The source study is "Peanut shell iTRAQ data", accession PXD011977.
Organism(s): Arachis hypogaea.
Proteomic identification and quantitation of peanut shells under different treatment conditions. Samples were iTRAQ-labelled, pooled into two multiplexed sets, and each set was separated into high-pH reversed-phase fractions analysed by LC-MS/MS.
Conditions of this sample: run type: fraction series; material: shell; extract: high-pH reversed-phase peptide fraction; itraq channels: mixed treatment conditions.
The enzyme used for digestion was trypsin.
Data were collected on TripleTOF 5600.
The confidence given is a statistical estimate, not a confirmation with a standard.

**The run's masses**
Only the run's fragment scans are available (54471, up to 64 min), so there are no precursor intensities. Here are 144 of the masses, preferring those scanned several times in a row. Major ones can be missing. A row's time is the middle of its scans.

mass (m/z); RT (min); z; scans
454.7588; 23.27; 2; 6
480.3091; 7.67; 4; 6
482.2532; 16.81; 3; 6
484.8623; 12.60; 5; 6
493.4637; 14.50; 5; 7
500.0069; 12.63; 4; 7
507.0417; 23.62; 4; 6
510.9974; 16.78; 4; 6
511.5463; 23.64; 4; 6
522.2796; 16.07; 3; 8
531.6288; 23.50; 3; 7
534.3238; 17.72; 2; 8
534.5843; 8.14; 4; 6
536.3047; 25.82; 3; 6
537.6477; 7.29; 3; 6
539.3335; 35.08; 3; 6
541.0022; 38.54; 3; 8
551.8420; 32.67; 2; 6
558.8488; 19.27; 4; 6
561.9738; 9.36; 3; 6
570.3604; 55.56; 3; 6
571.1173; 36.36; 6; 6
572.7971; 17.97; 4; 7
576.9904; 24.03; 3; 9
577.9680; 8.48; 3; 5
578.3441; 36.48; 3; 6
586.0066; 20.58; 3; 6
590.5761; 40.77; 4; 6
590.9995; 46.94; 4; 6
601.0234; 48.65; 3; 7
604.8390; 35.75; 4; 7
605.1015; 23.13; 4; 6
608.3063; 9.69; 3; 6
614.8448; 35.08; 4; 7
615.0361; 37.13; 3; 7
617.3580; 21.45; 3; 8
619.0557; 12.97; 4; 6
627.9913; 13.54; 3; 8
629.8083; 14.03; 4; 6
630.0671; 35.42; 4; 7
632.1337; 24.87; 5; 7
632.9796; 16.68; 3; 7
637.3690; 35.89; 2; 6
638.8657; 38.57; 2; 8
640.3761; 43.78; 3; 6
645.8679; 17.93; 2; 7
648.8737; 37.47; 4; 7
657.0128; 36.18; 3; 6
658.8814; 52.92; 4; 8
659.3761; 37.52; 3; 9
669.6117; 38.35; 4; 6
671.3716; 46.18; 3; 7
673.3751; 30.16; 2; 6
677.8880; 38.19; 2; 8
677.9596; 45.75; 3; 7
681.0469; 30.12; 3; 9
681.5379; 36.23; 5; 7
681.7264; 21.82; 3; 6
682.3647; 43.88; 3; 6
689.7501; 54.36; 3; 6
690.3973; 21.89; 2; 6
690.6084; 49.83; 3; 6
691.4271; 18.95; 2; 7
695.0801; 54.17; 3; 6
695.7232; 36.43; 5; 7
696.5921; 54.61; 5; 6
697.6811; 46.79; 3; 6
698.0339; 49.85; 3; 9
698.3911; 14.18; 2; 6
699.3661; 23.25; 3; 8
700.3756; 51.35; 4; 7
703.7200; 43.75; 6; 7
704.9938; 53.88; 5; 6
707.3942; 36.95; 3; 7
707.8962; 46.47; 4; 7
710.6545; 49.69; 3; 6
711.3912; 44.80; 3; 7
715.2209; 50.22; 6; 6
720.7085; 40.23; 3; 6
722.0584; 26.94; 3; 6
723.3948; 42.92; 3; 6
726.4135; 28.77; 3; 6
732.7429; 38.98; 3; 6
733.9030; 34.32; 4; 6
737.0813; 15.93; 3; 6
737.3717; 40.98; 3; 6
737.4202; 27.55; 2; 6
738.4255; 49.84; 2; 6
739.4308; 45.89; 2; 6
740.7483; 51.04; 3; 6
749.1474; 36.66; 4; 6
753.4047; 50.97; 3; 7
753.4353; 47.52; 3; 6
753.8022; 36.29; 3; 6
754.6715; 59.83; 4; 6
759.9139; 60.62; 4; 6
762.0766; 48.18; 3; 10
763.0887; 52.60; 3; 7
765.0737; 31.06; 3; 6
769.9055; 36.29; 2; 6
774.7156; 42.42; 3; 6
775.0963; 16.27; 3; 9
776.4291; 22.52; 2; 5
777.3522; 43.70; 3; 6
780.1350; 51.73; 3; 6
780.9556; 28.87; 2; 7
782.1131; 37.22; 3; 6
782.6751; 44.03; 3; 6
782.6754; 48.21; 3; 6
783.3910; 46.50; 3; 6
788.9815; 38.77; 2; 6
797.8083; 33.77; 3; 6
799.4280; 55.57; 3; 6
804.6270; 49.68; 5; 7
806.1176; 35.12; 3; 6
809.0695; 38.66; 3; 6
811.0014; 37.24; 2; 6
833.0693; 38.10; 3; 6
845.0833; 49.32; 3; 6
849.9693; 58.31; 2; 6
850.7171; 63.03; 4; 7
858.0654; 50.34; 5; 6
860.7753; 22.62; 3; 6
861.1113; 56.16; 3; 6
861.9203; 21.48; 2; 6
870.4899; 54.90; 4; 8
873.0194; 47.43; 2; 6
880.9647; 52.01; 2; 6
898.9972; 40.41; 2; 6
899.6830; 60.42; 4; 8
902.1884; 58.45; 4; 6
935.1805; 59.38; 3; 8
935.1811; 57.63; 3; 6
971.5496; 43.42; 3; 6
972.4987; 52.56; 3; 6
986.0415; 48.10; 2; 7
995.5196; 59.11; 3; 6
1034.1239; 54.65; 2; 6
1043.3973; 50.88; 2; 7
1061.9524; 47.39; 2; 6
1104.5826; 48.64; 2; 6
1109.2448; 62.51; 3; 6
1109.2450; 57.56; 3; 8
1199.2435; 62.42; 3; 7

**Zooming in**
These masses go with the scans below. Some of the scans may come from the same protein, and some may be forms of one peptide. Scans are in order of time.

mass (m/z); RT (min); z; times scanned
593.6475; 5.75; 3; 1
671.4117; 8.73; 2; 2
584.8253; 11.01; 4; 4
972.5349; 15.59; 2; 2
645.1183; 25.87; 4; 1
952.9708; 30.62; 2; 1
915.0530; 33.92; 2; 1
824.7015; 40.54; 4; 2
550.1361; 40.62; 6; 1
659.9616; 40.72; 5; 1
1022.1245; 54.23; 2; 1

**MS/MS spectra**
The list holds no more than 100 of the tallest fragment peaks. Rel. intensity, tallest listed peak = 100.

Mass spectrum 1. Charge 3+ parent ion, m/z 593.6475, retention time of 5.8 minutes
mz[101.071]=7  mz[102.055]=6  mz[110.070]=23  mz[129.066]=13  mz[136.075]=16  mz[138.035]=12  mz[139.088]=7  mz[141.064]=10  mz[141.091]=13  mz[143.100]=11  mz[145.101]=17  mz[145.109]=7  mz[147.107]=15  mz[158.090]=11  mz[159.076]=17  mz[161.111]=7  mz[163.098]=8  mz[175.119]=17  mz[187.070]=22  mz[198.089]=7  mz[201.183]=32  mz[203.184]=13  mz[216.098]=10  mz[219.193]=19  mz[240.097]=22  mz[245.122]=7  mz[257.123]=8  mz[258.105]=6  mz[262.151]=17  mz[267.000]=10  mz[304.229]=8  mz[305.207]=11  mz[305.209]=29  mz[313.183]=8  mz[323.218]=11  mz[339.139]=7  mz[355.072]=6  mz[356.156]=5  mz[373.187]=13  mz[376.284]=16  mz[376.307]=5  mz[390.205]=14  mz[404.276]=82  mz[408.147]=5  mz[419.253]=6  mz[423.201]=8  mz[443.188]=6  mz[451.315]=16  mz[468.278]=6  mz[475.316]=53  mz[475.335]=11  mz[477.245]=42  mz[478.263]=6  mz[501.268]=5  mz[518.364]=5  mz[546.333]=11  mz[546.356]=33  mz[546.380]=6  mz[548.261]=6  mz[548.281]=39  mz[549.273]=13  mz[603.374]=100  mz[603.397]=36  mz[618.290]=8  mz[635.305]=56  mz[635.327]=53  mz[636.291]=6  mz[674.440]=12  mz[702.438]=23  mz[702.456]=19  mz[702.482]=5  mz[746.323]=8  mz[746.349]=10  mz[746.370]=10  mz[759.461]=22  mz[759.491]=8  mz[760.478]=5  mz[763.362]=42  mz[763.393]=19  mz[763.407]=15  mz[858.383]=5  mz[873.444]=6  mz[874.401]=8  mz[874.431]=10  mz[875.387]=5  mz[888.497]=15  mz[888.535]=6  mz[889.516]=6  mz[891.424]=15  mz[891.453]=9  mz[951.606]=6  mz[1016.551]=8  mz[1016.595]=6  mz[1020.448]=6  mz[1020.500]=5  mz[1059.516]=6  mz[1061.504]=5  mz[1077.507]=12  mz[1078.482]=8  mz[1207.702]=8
Assignments: 603.37 [b4], 404.28 [b1], 635.31 [y6], 475.32 [b2], 477.25 [y4], 763.36 [y7], 548.28 [y5], 546.36 [b3], 305.21 [intact tag], 702.44 [b5], 240.10 [int(EQ-H2O)], 187.07 [int(GE)], 759.46 [b6], 175.12 [y1], 262.15 [y2], 159.08 [int(SA)], 376.28 [a1], 888.50 [b7], 891.42 [y8], 390.21 [y3], 373.19 [y3-NH3], 129.07 [int(AG)], 1077.51 [y10], 158.09 [y1-NH3], 141.06 [int(SA-H2O)], 746.35 [y7-NH3], 216.10 [int(QS)], 874.40 [y8-NH3], 1016.55 [b8], 618.29 [y6-NH3], 257.12 [int(QQ)], 245.12 [y2-NH3], 101.07 [imm(Q)], 102.06 [imm(E)], 258.11 [int(EQ)], 443.19 [int(GEQQ)], 1020.45 [y9], 518.36 [a3]
Best match: (itraq8)-VAAGVGEQQSASQSR
Confidence: very high
Next best: none

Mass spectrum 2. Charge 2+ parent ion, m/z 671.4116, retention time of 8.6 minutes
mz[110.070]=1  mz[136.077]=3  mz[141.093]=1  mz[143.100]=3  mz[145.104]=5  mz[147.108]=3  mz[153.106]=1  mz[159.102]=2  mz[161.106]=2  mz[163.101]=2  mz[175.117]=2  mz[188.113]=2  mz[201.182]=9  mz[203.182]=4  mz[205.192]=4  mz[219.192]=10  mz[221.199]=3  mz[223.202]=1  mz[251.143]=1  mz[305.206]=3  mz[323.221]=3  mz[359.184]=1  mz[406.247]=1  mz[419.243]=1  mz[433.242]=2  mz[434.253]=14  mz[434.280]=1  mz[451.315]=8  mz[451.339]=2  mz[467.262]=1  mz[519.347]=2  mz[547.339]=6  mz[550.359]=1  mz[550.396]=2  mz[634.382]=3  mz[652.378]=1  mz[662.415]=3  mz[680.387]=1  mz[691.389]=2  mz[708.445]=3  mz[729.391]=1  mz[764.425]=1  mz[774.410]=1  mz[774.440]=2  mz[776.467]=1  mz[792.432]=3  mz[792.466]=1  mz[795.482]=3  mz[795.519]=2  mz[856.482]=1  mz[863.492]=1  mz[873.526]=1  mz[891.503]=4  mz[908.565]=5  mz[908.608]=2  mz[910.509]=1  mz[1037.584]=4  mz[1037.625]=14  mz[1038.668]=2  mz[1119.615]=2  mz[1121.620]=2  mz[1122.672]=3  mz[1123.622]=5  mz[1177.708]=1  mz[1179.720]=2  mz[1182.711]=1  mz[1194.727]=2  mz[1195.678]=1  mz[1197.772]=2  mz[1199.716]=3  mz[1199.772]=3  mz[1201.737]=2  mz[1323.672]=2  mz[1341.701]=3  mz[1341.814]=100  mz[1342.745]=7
Assignments: 1341.81 [p], 434.25 [b1], 451.32 [y1], 547.34 [b2], 908.57 [y6], 891.50 [b6], 792.43 [b5], 795.48 [y5], 708.45 [y4], 519.35 [a2], 691.39 [b4]
Best match: (itraq8)-ELSGTVK(itraq8)
Confidence: very high
Next best: none

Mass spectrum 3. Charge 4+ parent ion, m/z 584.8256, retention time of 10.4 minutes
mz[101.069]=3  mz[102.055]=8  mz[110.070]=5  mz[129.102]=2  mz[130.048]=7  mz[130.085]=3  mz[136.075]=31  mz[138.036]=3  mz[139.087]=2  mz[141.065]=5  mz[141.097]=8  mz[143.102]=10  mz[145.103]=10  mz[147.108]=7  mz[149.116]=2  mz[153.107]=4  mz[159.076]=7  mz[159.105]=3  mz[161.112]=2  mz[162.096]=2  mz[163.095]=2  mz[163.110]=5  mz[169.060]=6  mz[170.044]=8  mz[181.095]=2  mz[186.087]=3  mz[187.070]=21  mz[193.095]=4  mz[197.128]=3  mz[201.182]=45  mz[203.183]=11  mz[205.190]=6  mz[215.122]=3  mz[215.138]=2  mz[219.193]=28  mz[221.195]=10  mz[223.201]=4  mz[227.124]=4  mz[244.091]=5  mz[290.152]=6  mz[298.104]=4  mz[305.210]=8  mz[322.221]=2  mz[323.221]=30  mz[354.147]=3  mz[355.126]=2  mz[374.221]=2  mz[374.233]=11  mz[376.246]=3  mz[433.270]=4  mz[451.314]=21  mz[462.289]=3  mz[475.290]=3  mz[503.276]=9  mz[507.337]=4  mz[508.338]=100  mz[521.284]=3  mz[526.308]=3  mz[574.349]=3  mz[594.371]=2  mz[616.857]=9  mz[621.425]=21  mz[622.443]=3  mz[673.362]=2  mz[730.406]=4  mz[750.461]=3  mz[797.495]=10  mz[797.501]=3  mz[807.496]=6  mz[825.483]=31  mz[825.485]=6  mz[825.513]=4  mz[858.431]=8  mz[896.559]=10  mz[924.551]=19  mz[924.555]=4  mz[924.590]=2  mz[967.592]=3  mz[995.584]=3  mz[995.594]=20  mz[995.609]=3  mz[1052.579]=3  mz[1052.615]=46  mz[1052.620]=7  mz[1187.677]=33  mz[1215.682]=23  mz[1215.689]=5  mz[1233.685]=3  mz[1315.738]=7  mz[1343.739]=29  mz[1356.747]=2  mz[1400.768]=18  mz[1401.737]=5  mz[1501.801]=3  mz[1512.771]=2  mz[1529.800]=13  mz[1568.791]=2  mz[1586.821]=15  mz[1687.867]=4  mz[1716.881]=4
Assignments: 621.43 [y3], 451.31 [y1], 995.59 [b3], 1586.82 [b8], 1529.80 [b7], 102.06 [imm(E)], 858.43 [b9^2], 305.21 [intact tag], 807.50 [y5], 967.59 [a3], 1501.80 [a7], 750.46 [y4], 1568.79 [b8-H2O], 1512.77 [b7-NH3]
Best match: (itraq8)-K(itraq8)EEC(cam)RAM(ox)GEAVK(itraq8)
Confidence: high
Next best: none

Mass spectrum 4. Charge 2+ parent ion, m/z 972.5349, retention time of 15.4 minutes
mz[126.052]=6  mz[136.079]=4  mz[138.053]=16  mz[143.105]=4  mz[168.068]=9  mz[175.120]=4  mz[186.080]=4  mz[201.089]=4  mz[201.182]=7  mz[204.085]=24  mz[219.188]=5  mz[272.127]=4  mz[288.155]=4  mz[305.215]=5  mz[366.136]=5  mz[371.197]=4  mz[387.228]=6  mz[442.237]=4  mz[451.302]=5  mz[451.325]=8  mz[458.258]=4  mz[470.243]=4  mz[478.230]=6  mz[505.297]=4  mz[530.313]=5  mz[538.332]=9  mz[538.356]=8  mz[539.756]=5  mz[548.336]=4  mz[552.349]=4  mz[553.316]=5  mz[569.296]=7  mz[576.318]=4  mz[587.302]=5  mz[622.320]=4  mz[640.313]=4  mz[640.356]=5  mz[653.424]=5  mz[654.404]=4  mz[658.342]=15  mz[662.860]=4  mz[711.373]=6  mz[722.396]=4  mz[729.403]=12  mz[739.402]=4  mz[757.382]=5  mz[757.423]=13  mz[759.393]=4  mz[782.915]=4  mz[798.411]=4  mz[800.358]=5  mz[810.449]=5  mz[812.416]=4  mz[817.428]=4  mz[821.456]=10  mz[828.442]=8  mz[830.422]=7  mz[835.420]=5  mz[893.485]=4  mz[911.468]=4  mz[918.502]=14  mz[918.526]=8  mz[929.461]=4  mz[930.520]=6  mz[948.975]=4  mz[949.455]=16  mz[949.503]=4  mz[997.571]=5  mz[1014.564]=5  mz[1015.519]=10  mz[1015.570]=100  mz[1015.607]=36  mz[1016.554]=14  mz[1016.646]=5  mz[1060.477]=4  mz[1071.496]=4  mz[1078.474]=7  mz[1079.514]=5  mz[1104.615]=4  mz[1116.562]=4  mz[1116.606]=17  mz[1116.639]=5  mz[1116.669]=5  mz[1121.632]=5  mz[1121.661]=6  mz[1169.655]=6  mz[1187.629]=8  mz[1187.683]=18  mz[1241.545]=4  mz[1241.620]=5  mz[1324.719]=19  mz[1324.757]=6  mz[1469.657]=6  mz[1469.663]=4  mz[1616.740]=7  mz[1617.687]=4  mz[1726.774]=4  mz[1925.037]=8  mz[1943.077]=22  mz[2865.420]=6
Assignments: 1015.57 [y7], 1116.61 [y8], 658.34 [b7], 757.42 [b8], 821.46 [y5], 451.33 [y1], 538.36 [y2], 828.44 [b9], 918.53 [y6], 569.30 [b6-H2O], 387.23 [b4], 1169.66 [y9-H2O], 478.23 [int(PPPAD)], 587.30 [b6], 810.45 [b9-H2O], 997.57 [y7-H2O], 458.26 [b5], 288.16 [b3], 739.40 [b8-H2O], 911.47 [b10-H2O]
Best match: SSLVAEAVATPPPADSK(itraq8)
Confidence: very high
Next best: none

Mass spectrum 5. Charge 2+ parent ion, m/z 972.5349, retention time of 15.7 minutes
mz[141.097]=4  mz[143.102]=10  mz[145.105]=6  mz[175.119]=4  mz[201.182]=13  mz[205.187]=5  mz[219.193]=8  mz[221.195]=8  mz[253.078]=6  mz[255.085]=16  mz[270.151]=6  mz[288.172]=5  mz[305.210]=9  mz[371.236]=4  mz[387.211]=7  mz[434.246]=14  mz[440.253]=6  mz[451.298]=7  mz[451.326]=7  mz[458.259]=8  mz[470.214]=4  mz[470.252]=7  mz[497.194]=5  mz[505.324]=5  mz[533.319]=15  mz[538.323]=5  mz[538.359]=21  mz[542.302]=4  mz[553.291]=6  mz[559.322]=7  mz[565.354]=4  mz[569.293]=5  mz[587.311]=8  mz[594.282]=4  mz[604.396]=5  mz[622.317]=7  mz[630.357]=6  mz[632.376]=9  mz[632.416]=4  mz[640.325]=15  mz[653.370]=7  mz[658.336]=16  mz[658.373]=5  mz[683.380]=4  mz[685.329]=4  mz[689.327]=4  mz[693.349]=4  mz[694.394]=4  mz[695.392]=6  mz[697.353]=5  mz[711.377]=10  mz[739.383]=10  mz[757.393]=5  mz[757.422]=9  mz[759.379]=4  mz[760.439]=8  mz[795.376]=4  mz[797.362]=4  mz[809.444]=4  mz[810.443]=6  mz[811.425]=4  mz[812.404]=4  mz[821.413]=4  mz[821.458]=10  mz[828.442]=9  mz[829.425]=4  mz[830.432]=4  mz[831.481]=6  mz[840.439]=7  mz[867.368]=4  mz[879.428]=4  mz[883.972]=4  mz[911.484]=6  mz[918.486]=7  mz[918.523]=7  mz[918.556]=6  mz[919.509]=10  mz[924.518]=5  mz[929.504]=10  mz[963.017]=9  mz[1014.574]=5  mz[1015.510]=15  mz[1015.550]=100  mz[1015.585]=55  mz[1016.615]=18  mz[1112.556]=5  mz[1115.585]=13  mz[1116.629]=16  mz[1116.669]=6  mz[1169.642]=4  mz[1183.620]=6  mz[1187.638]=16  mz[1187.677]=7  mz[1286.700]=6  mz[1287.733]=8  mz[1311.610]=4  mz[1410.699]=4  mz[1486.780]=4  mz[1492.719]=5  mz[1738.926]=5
The same precursor as scan 4 and at about the same time. Shared peaks include scan 4's b8, b9, y1, y2, y5, y6, y7 and y8.
Assignments: 1015.59 [y7], 538.36 [y2], 1116.63 [y8], 1187.64 [y9], 658.34 [b7], 640.33 [b7-H2O], 929.50 [b10], 821.46 [y5], 757.42 [b8], 305.21 [intact tag], 828.44 [b9], 458.26 [b5], 587.31 [b6], 918.52 [y6], 451.33 [y1], 653.37 [y3], 810.44 [b9-H2O], 911.48 [b10-H2O], 440.25 [b5-H2O], 1286.70 [y10], 569.29 [b6-H2O], 1486.78 [y12], 1169.64 [y9-H2O]
Best match: SSLVAEAVATPPPADSK(itraq8)
Confidence: very high
Next best: none

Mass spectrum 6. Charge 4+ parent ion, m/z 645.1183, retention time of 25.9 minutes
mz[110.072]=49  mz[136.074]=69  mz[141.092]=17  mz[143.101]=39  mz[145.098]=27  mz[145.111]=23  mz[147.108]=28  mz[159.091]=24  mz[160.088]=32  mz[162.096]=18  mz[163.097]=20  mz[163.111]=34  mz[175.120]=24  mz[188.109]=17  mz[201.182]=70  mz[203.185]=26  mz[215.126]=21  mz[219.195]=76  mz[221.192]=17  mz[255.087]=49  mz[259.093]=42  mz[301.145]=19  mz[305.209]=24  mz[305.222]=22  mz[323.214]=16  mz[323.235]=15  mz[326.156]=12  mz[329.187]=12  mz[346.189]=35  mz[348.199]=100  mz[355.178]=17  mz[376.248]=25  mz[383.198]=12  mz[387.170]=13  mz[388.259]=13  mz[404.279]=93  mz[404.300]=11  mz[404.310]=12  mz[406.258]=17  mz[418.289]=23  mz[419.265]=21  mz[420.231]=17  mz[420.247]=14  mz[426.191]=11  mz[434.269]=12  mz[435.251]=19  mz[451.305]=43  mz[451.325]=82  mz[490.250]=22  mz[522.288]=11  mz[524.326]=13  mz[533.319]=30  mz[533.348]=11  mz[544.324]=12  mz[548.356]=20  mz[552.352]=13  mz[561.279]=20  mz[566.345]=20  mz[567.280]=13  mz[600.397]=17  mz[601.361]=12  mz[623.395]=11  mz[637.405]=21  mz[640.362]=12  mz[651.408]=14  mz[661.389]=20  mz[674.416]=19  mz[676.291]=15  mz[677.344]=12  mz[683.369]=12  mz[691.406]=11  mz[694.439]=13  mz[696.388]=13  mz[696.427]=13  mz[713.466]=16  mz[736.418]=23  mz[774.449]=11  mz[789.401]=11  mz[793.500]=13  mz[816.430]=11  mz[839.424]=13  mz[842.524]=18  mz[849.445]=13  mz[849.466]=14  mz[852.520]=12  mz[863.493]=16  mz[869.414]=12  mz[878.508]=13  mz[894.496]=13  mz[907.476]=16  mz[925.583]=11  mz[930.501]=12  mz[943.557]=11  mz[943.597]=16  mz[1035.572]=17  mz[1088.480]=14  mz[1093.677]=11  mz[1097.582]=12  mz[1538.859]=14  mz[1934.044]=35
Assignments: -
Best match: not identified

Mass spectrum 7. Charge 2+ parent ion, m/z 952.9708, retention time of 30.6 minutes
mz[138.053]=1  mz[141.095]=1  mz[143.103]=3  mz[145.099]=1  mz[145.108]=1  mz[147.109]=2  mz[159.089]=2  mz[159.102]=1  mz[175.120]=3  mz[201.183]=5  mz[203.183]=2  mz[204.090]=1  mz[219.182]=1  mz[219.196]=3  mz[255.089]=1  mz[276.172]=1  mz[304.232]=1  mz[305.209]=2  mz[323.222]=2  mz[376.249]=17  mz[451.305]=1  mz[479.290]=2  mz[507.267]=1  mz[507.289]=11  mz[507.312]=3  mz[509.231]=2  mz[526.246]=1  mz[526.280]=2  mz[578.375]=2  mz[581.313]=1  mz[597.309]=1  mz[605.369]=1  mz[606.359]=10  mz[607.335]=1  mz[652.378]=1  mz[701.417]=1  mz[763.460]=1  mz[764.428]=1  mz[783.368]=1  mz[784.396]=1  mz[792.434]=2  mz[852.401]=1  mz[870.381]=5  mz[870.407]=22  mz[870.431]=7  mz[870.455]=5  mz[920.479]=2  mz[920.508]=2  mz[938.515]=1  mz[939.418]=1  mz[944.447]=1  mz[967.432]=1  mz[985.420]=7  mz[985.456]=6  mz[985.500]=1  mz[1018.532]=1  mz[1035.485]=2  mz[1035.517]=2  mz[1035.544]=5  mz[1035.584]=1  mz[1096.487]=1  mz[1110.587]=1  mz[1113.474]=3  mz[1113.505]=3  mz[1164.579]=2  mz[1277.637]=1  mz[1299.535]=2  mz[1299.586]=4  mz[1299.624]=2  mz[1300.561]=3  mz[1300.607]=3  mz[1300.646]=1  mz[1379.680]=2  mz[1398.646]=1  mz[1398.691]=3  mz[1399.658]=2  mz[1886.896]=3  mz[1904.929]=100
Assignments: 1904.93 [p], 870.41 [y7], 376.25 [b1], 507.29 [b2], 606.36 [b3], 985.42 [y8], 1299.59 [y10], 175.12 [y1], 1113.51 [y9], 578.38 [a3], 479.29 [a2], 1035.52 [b6], 920.51 [b5], 792.43 [b4], 159.09 [imm(W)], 1379.68 [b9], 509.23 [y4-NH3], 597.31 [y5], 967.43 [y8-H2O], 1398.65 [y11], 1096.49 [y9-NH3], 783.37 [y6], 944.45 [p-NH3^2], 852.40 [y7-H2O]
Best match: (itraq8)-AMVWQN(deam)SWAYSTR
Confidence: very high
Next best: none

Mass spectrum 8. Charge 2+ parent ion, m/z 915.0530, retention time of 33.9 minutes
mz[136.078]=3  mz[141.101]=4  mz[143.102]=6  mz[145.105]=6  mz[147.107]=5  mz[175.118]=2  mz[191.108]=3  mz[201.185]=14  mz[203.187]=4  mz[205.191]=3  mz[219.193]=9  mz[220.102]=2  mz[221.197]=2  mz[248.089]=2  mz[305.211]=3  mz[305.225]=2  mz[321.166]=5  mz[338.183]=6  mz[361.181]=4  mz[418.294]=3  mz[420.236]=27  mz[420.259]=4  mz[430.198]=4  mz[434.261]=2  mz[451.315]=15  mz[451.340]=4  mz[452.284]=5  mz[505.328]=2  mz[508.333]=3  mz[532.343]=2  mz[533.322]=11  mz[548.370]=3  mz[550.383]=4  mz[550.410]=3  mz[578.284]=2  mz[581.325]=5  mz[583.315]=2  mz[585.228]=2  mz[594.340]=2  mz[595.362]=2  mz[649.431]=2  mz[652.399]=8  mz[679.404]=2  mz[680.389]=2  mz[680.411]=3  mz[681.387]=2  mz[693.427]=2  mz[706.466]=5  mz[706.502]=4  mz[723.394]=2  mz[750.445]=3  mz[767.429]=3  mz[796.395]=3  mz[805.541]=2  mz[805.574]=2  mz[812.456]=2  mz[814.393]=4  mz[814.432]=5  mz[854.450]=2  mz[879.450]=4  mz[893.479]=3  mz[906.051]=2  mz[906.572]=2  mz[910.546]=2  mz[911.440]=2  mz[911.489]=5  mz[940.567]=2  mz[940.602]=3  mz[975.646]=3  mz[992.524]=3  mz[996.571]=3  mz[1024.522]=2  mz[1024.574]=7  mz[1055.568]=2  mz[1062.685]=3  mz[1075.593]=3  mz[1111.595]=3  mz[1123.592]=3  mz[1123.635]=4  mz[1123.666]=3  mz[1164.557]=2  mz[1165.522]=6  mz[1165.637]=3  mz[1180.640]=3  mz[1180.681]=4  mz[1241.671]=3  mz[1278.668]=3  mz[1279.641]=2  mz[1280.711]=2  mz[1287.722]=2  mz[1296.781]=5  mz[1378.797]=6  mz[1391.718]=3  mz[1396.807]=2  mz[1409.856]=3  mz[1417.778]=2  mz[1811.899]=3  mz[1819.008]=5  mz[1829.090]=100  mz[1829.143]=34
Assignments: 1829.09 [p], 420.24 [b1], 451.32 [y1], 533.32 [b2], 652.40 [a3], 1024.57 [b7], 1378.80 [b11], 706.47 [y4], 1296.78 [y10], 911.49 [b6], 550.38 [y2], 1123.64 [b8], 305.21 [intact tag], 1180.64 [b9], 1409.86 [y11], 893.48 [b6-H2O], 975.65 [y7], 1062.69 [y8], 767.43 [b4], 906.05 [p-H2O^2], 505.33 [a2], 680.39 [b3], 805.54 [y5], 854.45 [b5]
Best match: (itraq8)-DIFSSGLVGVVK(itraq8)
Confidence: very high
Next best: none

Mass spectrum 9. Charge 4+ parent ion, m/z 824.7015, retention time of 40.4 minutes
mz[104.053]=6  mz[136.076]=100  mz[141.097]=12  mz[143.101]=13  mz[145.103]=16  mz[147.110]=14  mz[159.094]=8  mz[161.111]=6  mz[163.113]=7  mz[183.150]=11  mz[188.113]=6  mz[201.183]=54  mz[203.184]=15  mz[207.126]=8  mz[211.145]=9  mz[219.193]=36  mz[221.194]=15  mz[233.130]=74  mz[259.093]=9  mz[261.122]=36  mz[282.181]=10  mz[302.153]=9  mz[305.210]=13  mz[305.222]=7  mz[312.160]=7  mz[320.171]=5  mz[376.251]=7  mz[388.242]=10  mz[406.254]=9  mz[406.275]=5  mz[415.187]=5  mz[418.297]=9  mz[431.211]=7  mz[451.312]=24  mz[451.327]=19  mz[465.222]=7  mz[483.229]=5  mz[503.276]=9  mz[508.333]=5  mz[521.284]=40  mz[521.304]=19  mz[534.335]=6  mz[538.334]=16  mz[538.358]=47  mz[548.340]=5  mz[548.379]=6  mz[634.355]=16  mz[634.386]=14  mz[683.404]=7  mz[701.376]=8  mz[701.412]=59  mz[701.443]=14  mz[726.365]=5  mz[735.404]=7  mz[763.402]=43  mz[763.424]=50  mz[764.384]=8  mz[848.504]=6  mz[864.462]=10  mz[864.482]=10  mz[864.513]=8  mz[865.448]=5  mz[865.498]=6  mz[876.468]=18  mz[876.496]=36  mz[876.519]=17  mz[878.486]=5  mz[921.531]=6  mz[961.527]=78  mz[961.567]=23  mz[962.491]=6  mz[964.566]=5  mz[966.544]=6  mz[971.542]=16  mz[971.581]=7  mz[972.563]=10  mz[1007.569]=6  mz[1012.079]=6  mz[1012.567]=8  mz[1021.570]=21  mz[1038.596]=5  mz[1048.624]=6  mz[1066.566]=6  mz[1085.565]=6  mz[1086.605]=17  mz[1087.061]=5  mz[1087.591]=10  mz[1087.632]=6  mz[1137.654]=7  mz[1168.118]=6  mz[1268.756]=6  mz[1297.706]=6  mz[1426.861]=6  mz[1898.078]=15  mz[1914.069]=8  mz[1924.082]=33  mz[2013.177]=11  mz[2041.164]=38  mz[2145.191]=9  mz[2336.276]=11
Assignments: 136.08 [imm(Y)], 961.53 [y5], 701.41 [y3], 763.42 [b4], 538.36 [y2], 521.28 [b2], 2041.16 [b16], 876.50 [b5], 1924.08 [b15-H2O], 451.31 [y1], 1086.61 [b17^2], 971.54 [b15^2], 305.21 [intact tag], 864.48 [y4], 282.18 [int(PIA)], 503.28 [b2-H2O], 406.25 [b1], 1012.57 [b16-NH3^2], 683.40 [y3-H2O], 104.05 [imm(M)], 1168.12 [b18^2], 1426.86 [b10], 848.50 [a5], 1012.08 [b16-H2O^2]
Best match: (itraq8)-TDLEIPIAIRPTSETVMYPYYSK(itraq8)
Confidence: very high
Next best: none

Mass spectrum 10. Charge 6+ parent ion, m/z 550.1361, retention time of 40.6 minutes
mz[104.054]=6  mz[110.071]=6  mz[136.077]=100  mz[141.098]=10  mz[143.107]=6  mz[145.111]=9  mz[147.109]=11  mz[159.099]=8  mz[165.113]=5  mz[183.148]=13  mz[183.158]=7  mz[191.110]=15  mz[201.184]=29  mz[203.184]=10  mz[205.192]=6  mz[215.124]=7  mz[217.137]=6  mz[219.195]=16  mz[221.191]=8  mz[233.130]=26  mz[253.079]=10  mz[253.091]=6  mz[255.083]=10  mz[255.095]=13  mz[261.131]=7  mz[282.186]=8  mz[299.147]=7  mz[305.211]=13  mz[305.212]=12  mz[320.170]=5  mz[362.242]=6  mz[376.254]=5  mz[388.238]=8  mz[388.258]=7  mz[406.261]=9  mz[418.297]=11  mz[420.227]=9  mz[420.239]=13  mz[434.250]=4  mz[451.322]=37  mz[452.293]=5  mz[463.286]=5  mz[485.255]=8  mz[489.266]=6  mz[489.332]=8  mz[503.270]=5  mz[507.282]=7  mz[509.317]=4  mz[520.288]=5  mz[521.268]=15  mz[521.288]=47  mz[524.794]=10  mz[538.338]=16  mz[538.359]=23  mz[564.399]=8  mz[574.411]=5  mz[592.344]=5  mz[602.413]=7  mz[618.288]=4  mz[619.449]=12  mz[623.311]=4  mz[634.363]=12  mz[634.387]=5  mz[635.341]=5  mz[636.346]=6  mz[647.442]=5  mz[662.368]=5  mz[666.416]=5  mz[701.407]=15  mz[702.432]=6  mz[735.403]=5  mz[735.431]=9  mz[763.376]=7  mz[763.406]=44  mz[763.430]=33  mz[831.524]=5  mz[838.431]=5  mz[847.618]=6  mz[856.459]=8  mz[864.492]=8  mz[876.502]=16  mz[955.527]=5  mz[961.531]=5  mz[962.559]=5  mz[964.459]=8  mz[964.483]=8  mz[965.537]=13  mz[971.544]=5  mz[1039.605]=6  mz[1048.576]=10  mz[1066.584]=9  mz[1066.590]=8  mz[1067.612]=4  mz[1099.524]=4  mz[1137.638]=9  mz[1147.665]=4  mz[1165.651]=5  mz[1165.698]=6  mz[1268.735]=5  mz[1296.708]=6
The same neutral mass as scan 9, in a different charge state and at about the same time. Shared peaks include that scan's b4, b5, b15^2, y1, y2, y3, y4 and y5.
Assignments: 136.08 [imm(Y)], 521.29 [b2], 763.41 [b4], 451.32 [y1], 538.36 [y2], 876.50 [b5], 701.41 [y3], 305.21 [intact tag], 634.36 [b3], 406.26 [b1], 864.49 [y4], 104.05 [imm(M)], 955.53 [b6-H2O], 961.53 [y5], 971.54 [b15^2], 503.27 [b2-H2O]
Best match: (itraq8)-TDLEIPIAIRPTSETVMYPYYSK(itraq8)
Confidence: very high
Next best: none

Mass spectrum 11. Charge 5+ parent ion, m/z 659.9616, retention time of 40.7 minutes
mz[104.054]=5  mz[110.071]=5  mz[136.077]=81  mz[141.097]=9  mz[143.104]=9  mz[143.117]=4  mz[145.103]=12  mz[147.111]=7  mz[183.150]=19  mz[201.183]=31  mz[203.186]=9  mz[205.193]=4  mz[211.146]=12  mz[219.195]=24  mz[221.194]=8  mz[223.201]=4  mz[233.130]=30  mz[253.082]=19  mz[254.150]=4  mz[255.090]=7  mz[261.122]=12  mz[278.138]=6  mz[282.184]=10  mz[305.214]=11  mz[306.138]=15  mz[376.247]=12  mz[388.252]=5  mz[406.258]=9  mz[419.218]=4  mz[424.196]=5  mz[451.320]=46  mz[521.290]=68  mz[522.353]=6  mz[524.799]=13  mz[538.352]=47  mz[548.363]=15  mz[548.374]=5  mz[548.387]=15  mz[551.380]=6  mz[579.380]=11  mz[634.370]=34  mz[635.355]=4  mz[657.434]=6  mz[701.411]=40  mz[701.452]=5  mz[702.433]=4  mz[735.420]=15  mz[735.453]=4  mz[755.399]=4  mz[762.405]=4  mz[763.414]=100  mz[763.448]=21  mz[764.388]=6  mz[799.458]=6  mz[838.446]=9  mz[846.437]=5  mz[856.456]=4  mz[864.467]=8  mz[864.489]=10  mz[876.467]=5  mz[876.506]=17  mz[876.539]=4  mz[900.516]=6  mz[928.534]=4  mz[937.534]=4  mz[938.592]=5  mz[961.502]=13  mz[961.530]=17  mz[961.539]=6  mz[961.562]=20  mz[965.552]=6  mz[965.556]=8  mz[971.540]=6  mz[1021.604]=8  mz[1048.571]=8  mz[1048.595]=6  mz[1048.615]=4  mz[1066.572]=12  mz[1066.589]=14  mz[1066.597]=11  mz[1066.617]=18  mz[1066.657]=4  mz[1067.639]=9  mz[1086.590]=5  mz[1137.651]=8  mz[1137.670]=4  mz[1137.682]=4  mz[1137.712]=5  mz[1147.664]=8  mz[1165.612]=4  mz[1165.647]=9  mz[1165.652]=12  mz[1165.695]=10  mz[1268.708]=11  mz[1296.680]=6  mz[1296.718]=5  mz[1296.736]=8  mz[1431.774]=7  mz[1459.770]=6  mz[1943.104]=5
Same neutral mass as scan 10, in a different charge state and at about the same time. Recurring here: scan 10's b3, b4, b5, b15^2, y1, y2, y3 and y5.
Assignments: 763.41 [b4], 136.08 [imm(Y)], 521.29 [b2], 538.35 [y2], 451.32 [y1], 701.41 [y3], 634.37 [b3], 876.51 [b5], 961.53 [y5], 735.42 [a4], 305.21 [intact tag], 406.26 [b1], 864.47 [y4], 971.54 [b15^2], 104.05 [imm(M)], 1086.59 [b17^2]
Best match: (itraq8)-TDLEIPIAIRPTSETVMYPYYSK(itraq8)
Confidence: very high
Next best: none

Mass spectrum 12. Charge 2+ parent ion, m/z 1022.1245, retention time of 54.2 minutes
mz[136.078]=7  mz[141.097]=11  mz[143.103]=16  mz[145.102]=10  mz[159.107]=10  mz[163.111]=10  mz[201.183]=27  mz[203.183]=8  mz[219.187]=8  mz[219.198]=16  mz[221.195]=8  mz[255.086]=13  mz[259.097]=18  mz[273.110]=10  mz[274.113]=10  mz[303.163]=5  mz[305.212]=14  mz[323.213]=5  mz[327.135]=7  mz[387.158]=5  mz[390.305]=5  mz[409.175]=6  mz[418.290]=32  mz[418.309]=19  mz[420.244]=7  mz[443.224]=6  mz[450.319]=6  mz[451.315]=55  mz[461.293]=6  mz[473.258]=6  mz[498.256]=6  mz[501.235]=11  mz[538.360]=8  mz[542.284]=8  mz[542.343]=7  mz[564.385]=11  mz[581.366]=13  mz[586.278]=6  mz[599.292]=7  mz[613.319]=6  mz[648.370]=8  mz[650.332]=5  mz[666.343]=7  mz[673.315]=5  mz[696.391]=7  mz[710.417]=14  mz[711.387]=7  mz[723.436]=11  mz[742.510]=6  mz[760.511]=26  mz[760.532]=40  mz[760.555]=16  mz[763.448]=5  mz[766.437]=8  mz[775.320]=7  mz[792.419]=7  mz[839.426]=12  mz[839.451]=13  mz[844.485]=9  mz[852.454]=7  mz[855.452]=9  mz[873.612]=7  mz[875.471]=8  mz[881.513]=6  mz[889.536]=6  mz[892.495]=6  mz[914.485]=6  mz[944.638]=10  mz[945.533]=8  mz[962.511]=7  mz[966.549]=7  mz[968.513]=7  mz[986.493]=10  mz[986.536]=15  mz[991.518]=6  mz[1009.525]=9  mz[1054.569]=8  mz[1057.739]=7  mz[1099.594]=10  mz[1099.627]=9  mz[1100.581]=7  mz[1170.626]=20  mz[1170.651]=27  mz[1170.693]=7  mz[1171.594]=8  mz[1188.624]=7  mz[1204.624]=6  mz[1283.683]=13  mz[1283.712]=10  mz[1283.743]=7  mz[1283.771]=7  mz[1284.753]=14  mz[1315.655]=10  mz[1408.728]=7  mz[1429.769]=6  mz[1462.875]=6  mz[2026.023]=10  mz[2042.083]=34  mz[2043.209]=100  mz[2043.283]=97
Assignments: 451.32 [y1], 760.53 [y4], 418.29 [b1], 1170.63 [b7], 305.21 [intact tag], 581.37 [b2], 839.45 [b4], 723.44 [y10-NH3^2], 1099.59 [b6], 1283.71 [b8], 944.64 [y6], 136.08 [imm(Y)], 968.51 [b5-H2O], 1057.74 [y7], 873.61 [y5], 742.51 [y4-H2O], 1462.88 [y10], 390.31 [a1]
Best match: (itraq8)-IYEEFLAIPVIK(itraq8)
Confidence: very high
Next best: none

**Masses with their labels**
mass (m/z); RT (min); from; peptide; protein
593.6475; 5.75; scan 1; (itraq8)-VAAGVGEQQSASQSR; Uncharacterized protein (A0A445AQ93)
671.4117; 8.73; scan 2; (itraq8)-ELSGTVK(itraq8); 60S ribosomal protein L12 (A0A445E4L8)
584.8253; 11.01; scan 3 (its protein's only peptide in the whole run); (itraq8)-K(itraq8)EEC(cam)RAM(ox)GEAVK(itraq8); Terpene cyclase/mutase family member (A0A444YZ80) (rests on one peptide)
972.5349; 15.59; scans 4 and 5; SSLVAEAVATPPPADSK(itraq8); Translation elongation factor EF1B beta/delta subunit guanine nucleotide exchange domain-containing protein (A0A444XCY9)
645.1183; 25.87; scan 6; unassigned; -
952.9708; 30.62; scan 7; (itraq8)-AMVWQN(deam)SWAYSTR; proline--tRNA ligase (A0A444YJ19)
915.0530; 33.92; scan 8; (itraq8)-DIFSSGLVGVVK(itraq8); Uncharacterized protein (A0A445AQ93)
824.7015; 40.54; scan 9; (itraq8)-TDLEIPIAIRPTSETVMYPYYSK(itraq8); proline--tRNA ligase (A0A444YJ19)
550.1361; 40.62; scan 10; (itraq8)-TDLEIPIAIRPTSETVMYPYYSK(itraq8); proline--tRNA ligase (A0A444YJ19)
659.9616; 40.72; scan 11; (itraq8)-TDLEIPIAIRPTSETVMYPYYSK(itraq8); proline--tRNA ligase (A0A444YJ19)
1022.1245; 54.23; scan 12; (itraq8)-IYEEFLAIPVIK(itraq8); proline--tRNA ligase (A0A444YJ19)

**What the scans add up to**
- Scans 1 and 8: 2 peptides of Uncharacterized protein (Ahy_B01g052732, A0A445AQ93). These scans cover residues 519-530 and 1968-1982 of its 2425 residues.
- Scans 7, 9, 10, 11 and 12: 3 peptides of proline--tRNA ligase (Ahy_B06g080798, A0A444YJ19). These scans cover residues 123-145, 209-220 and 277-289 of its 530 residues.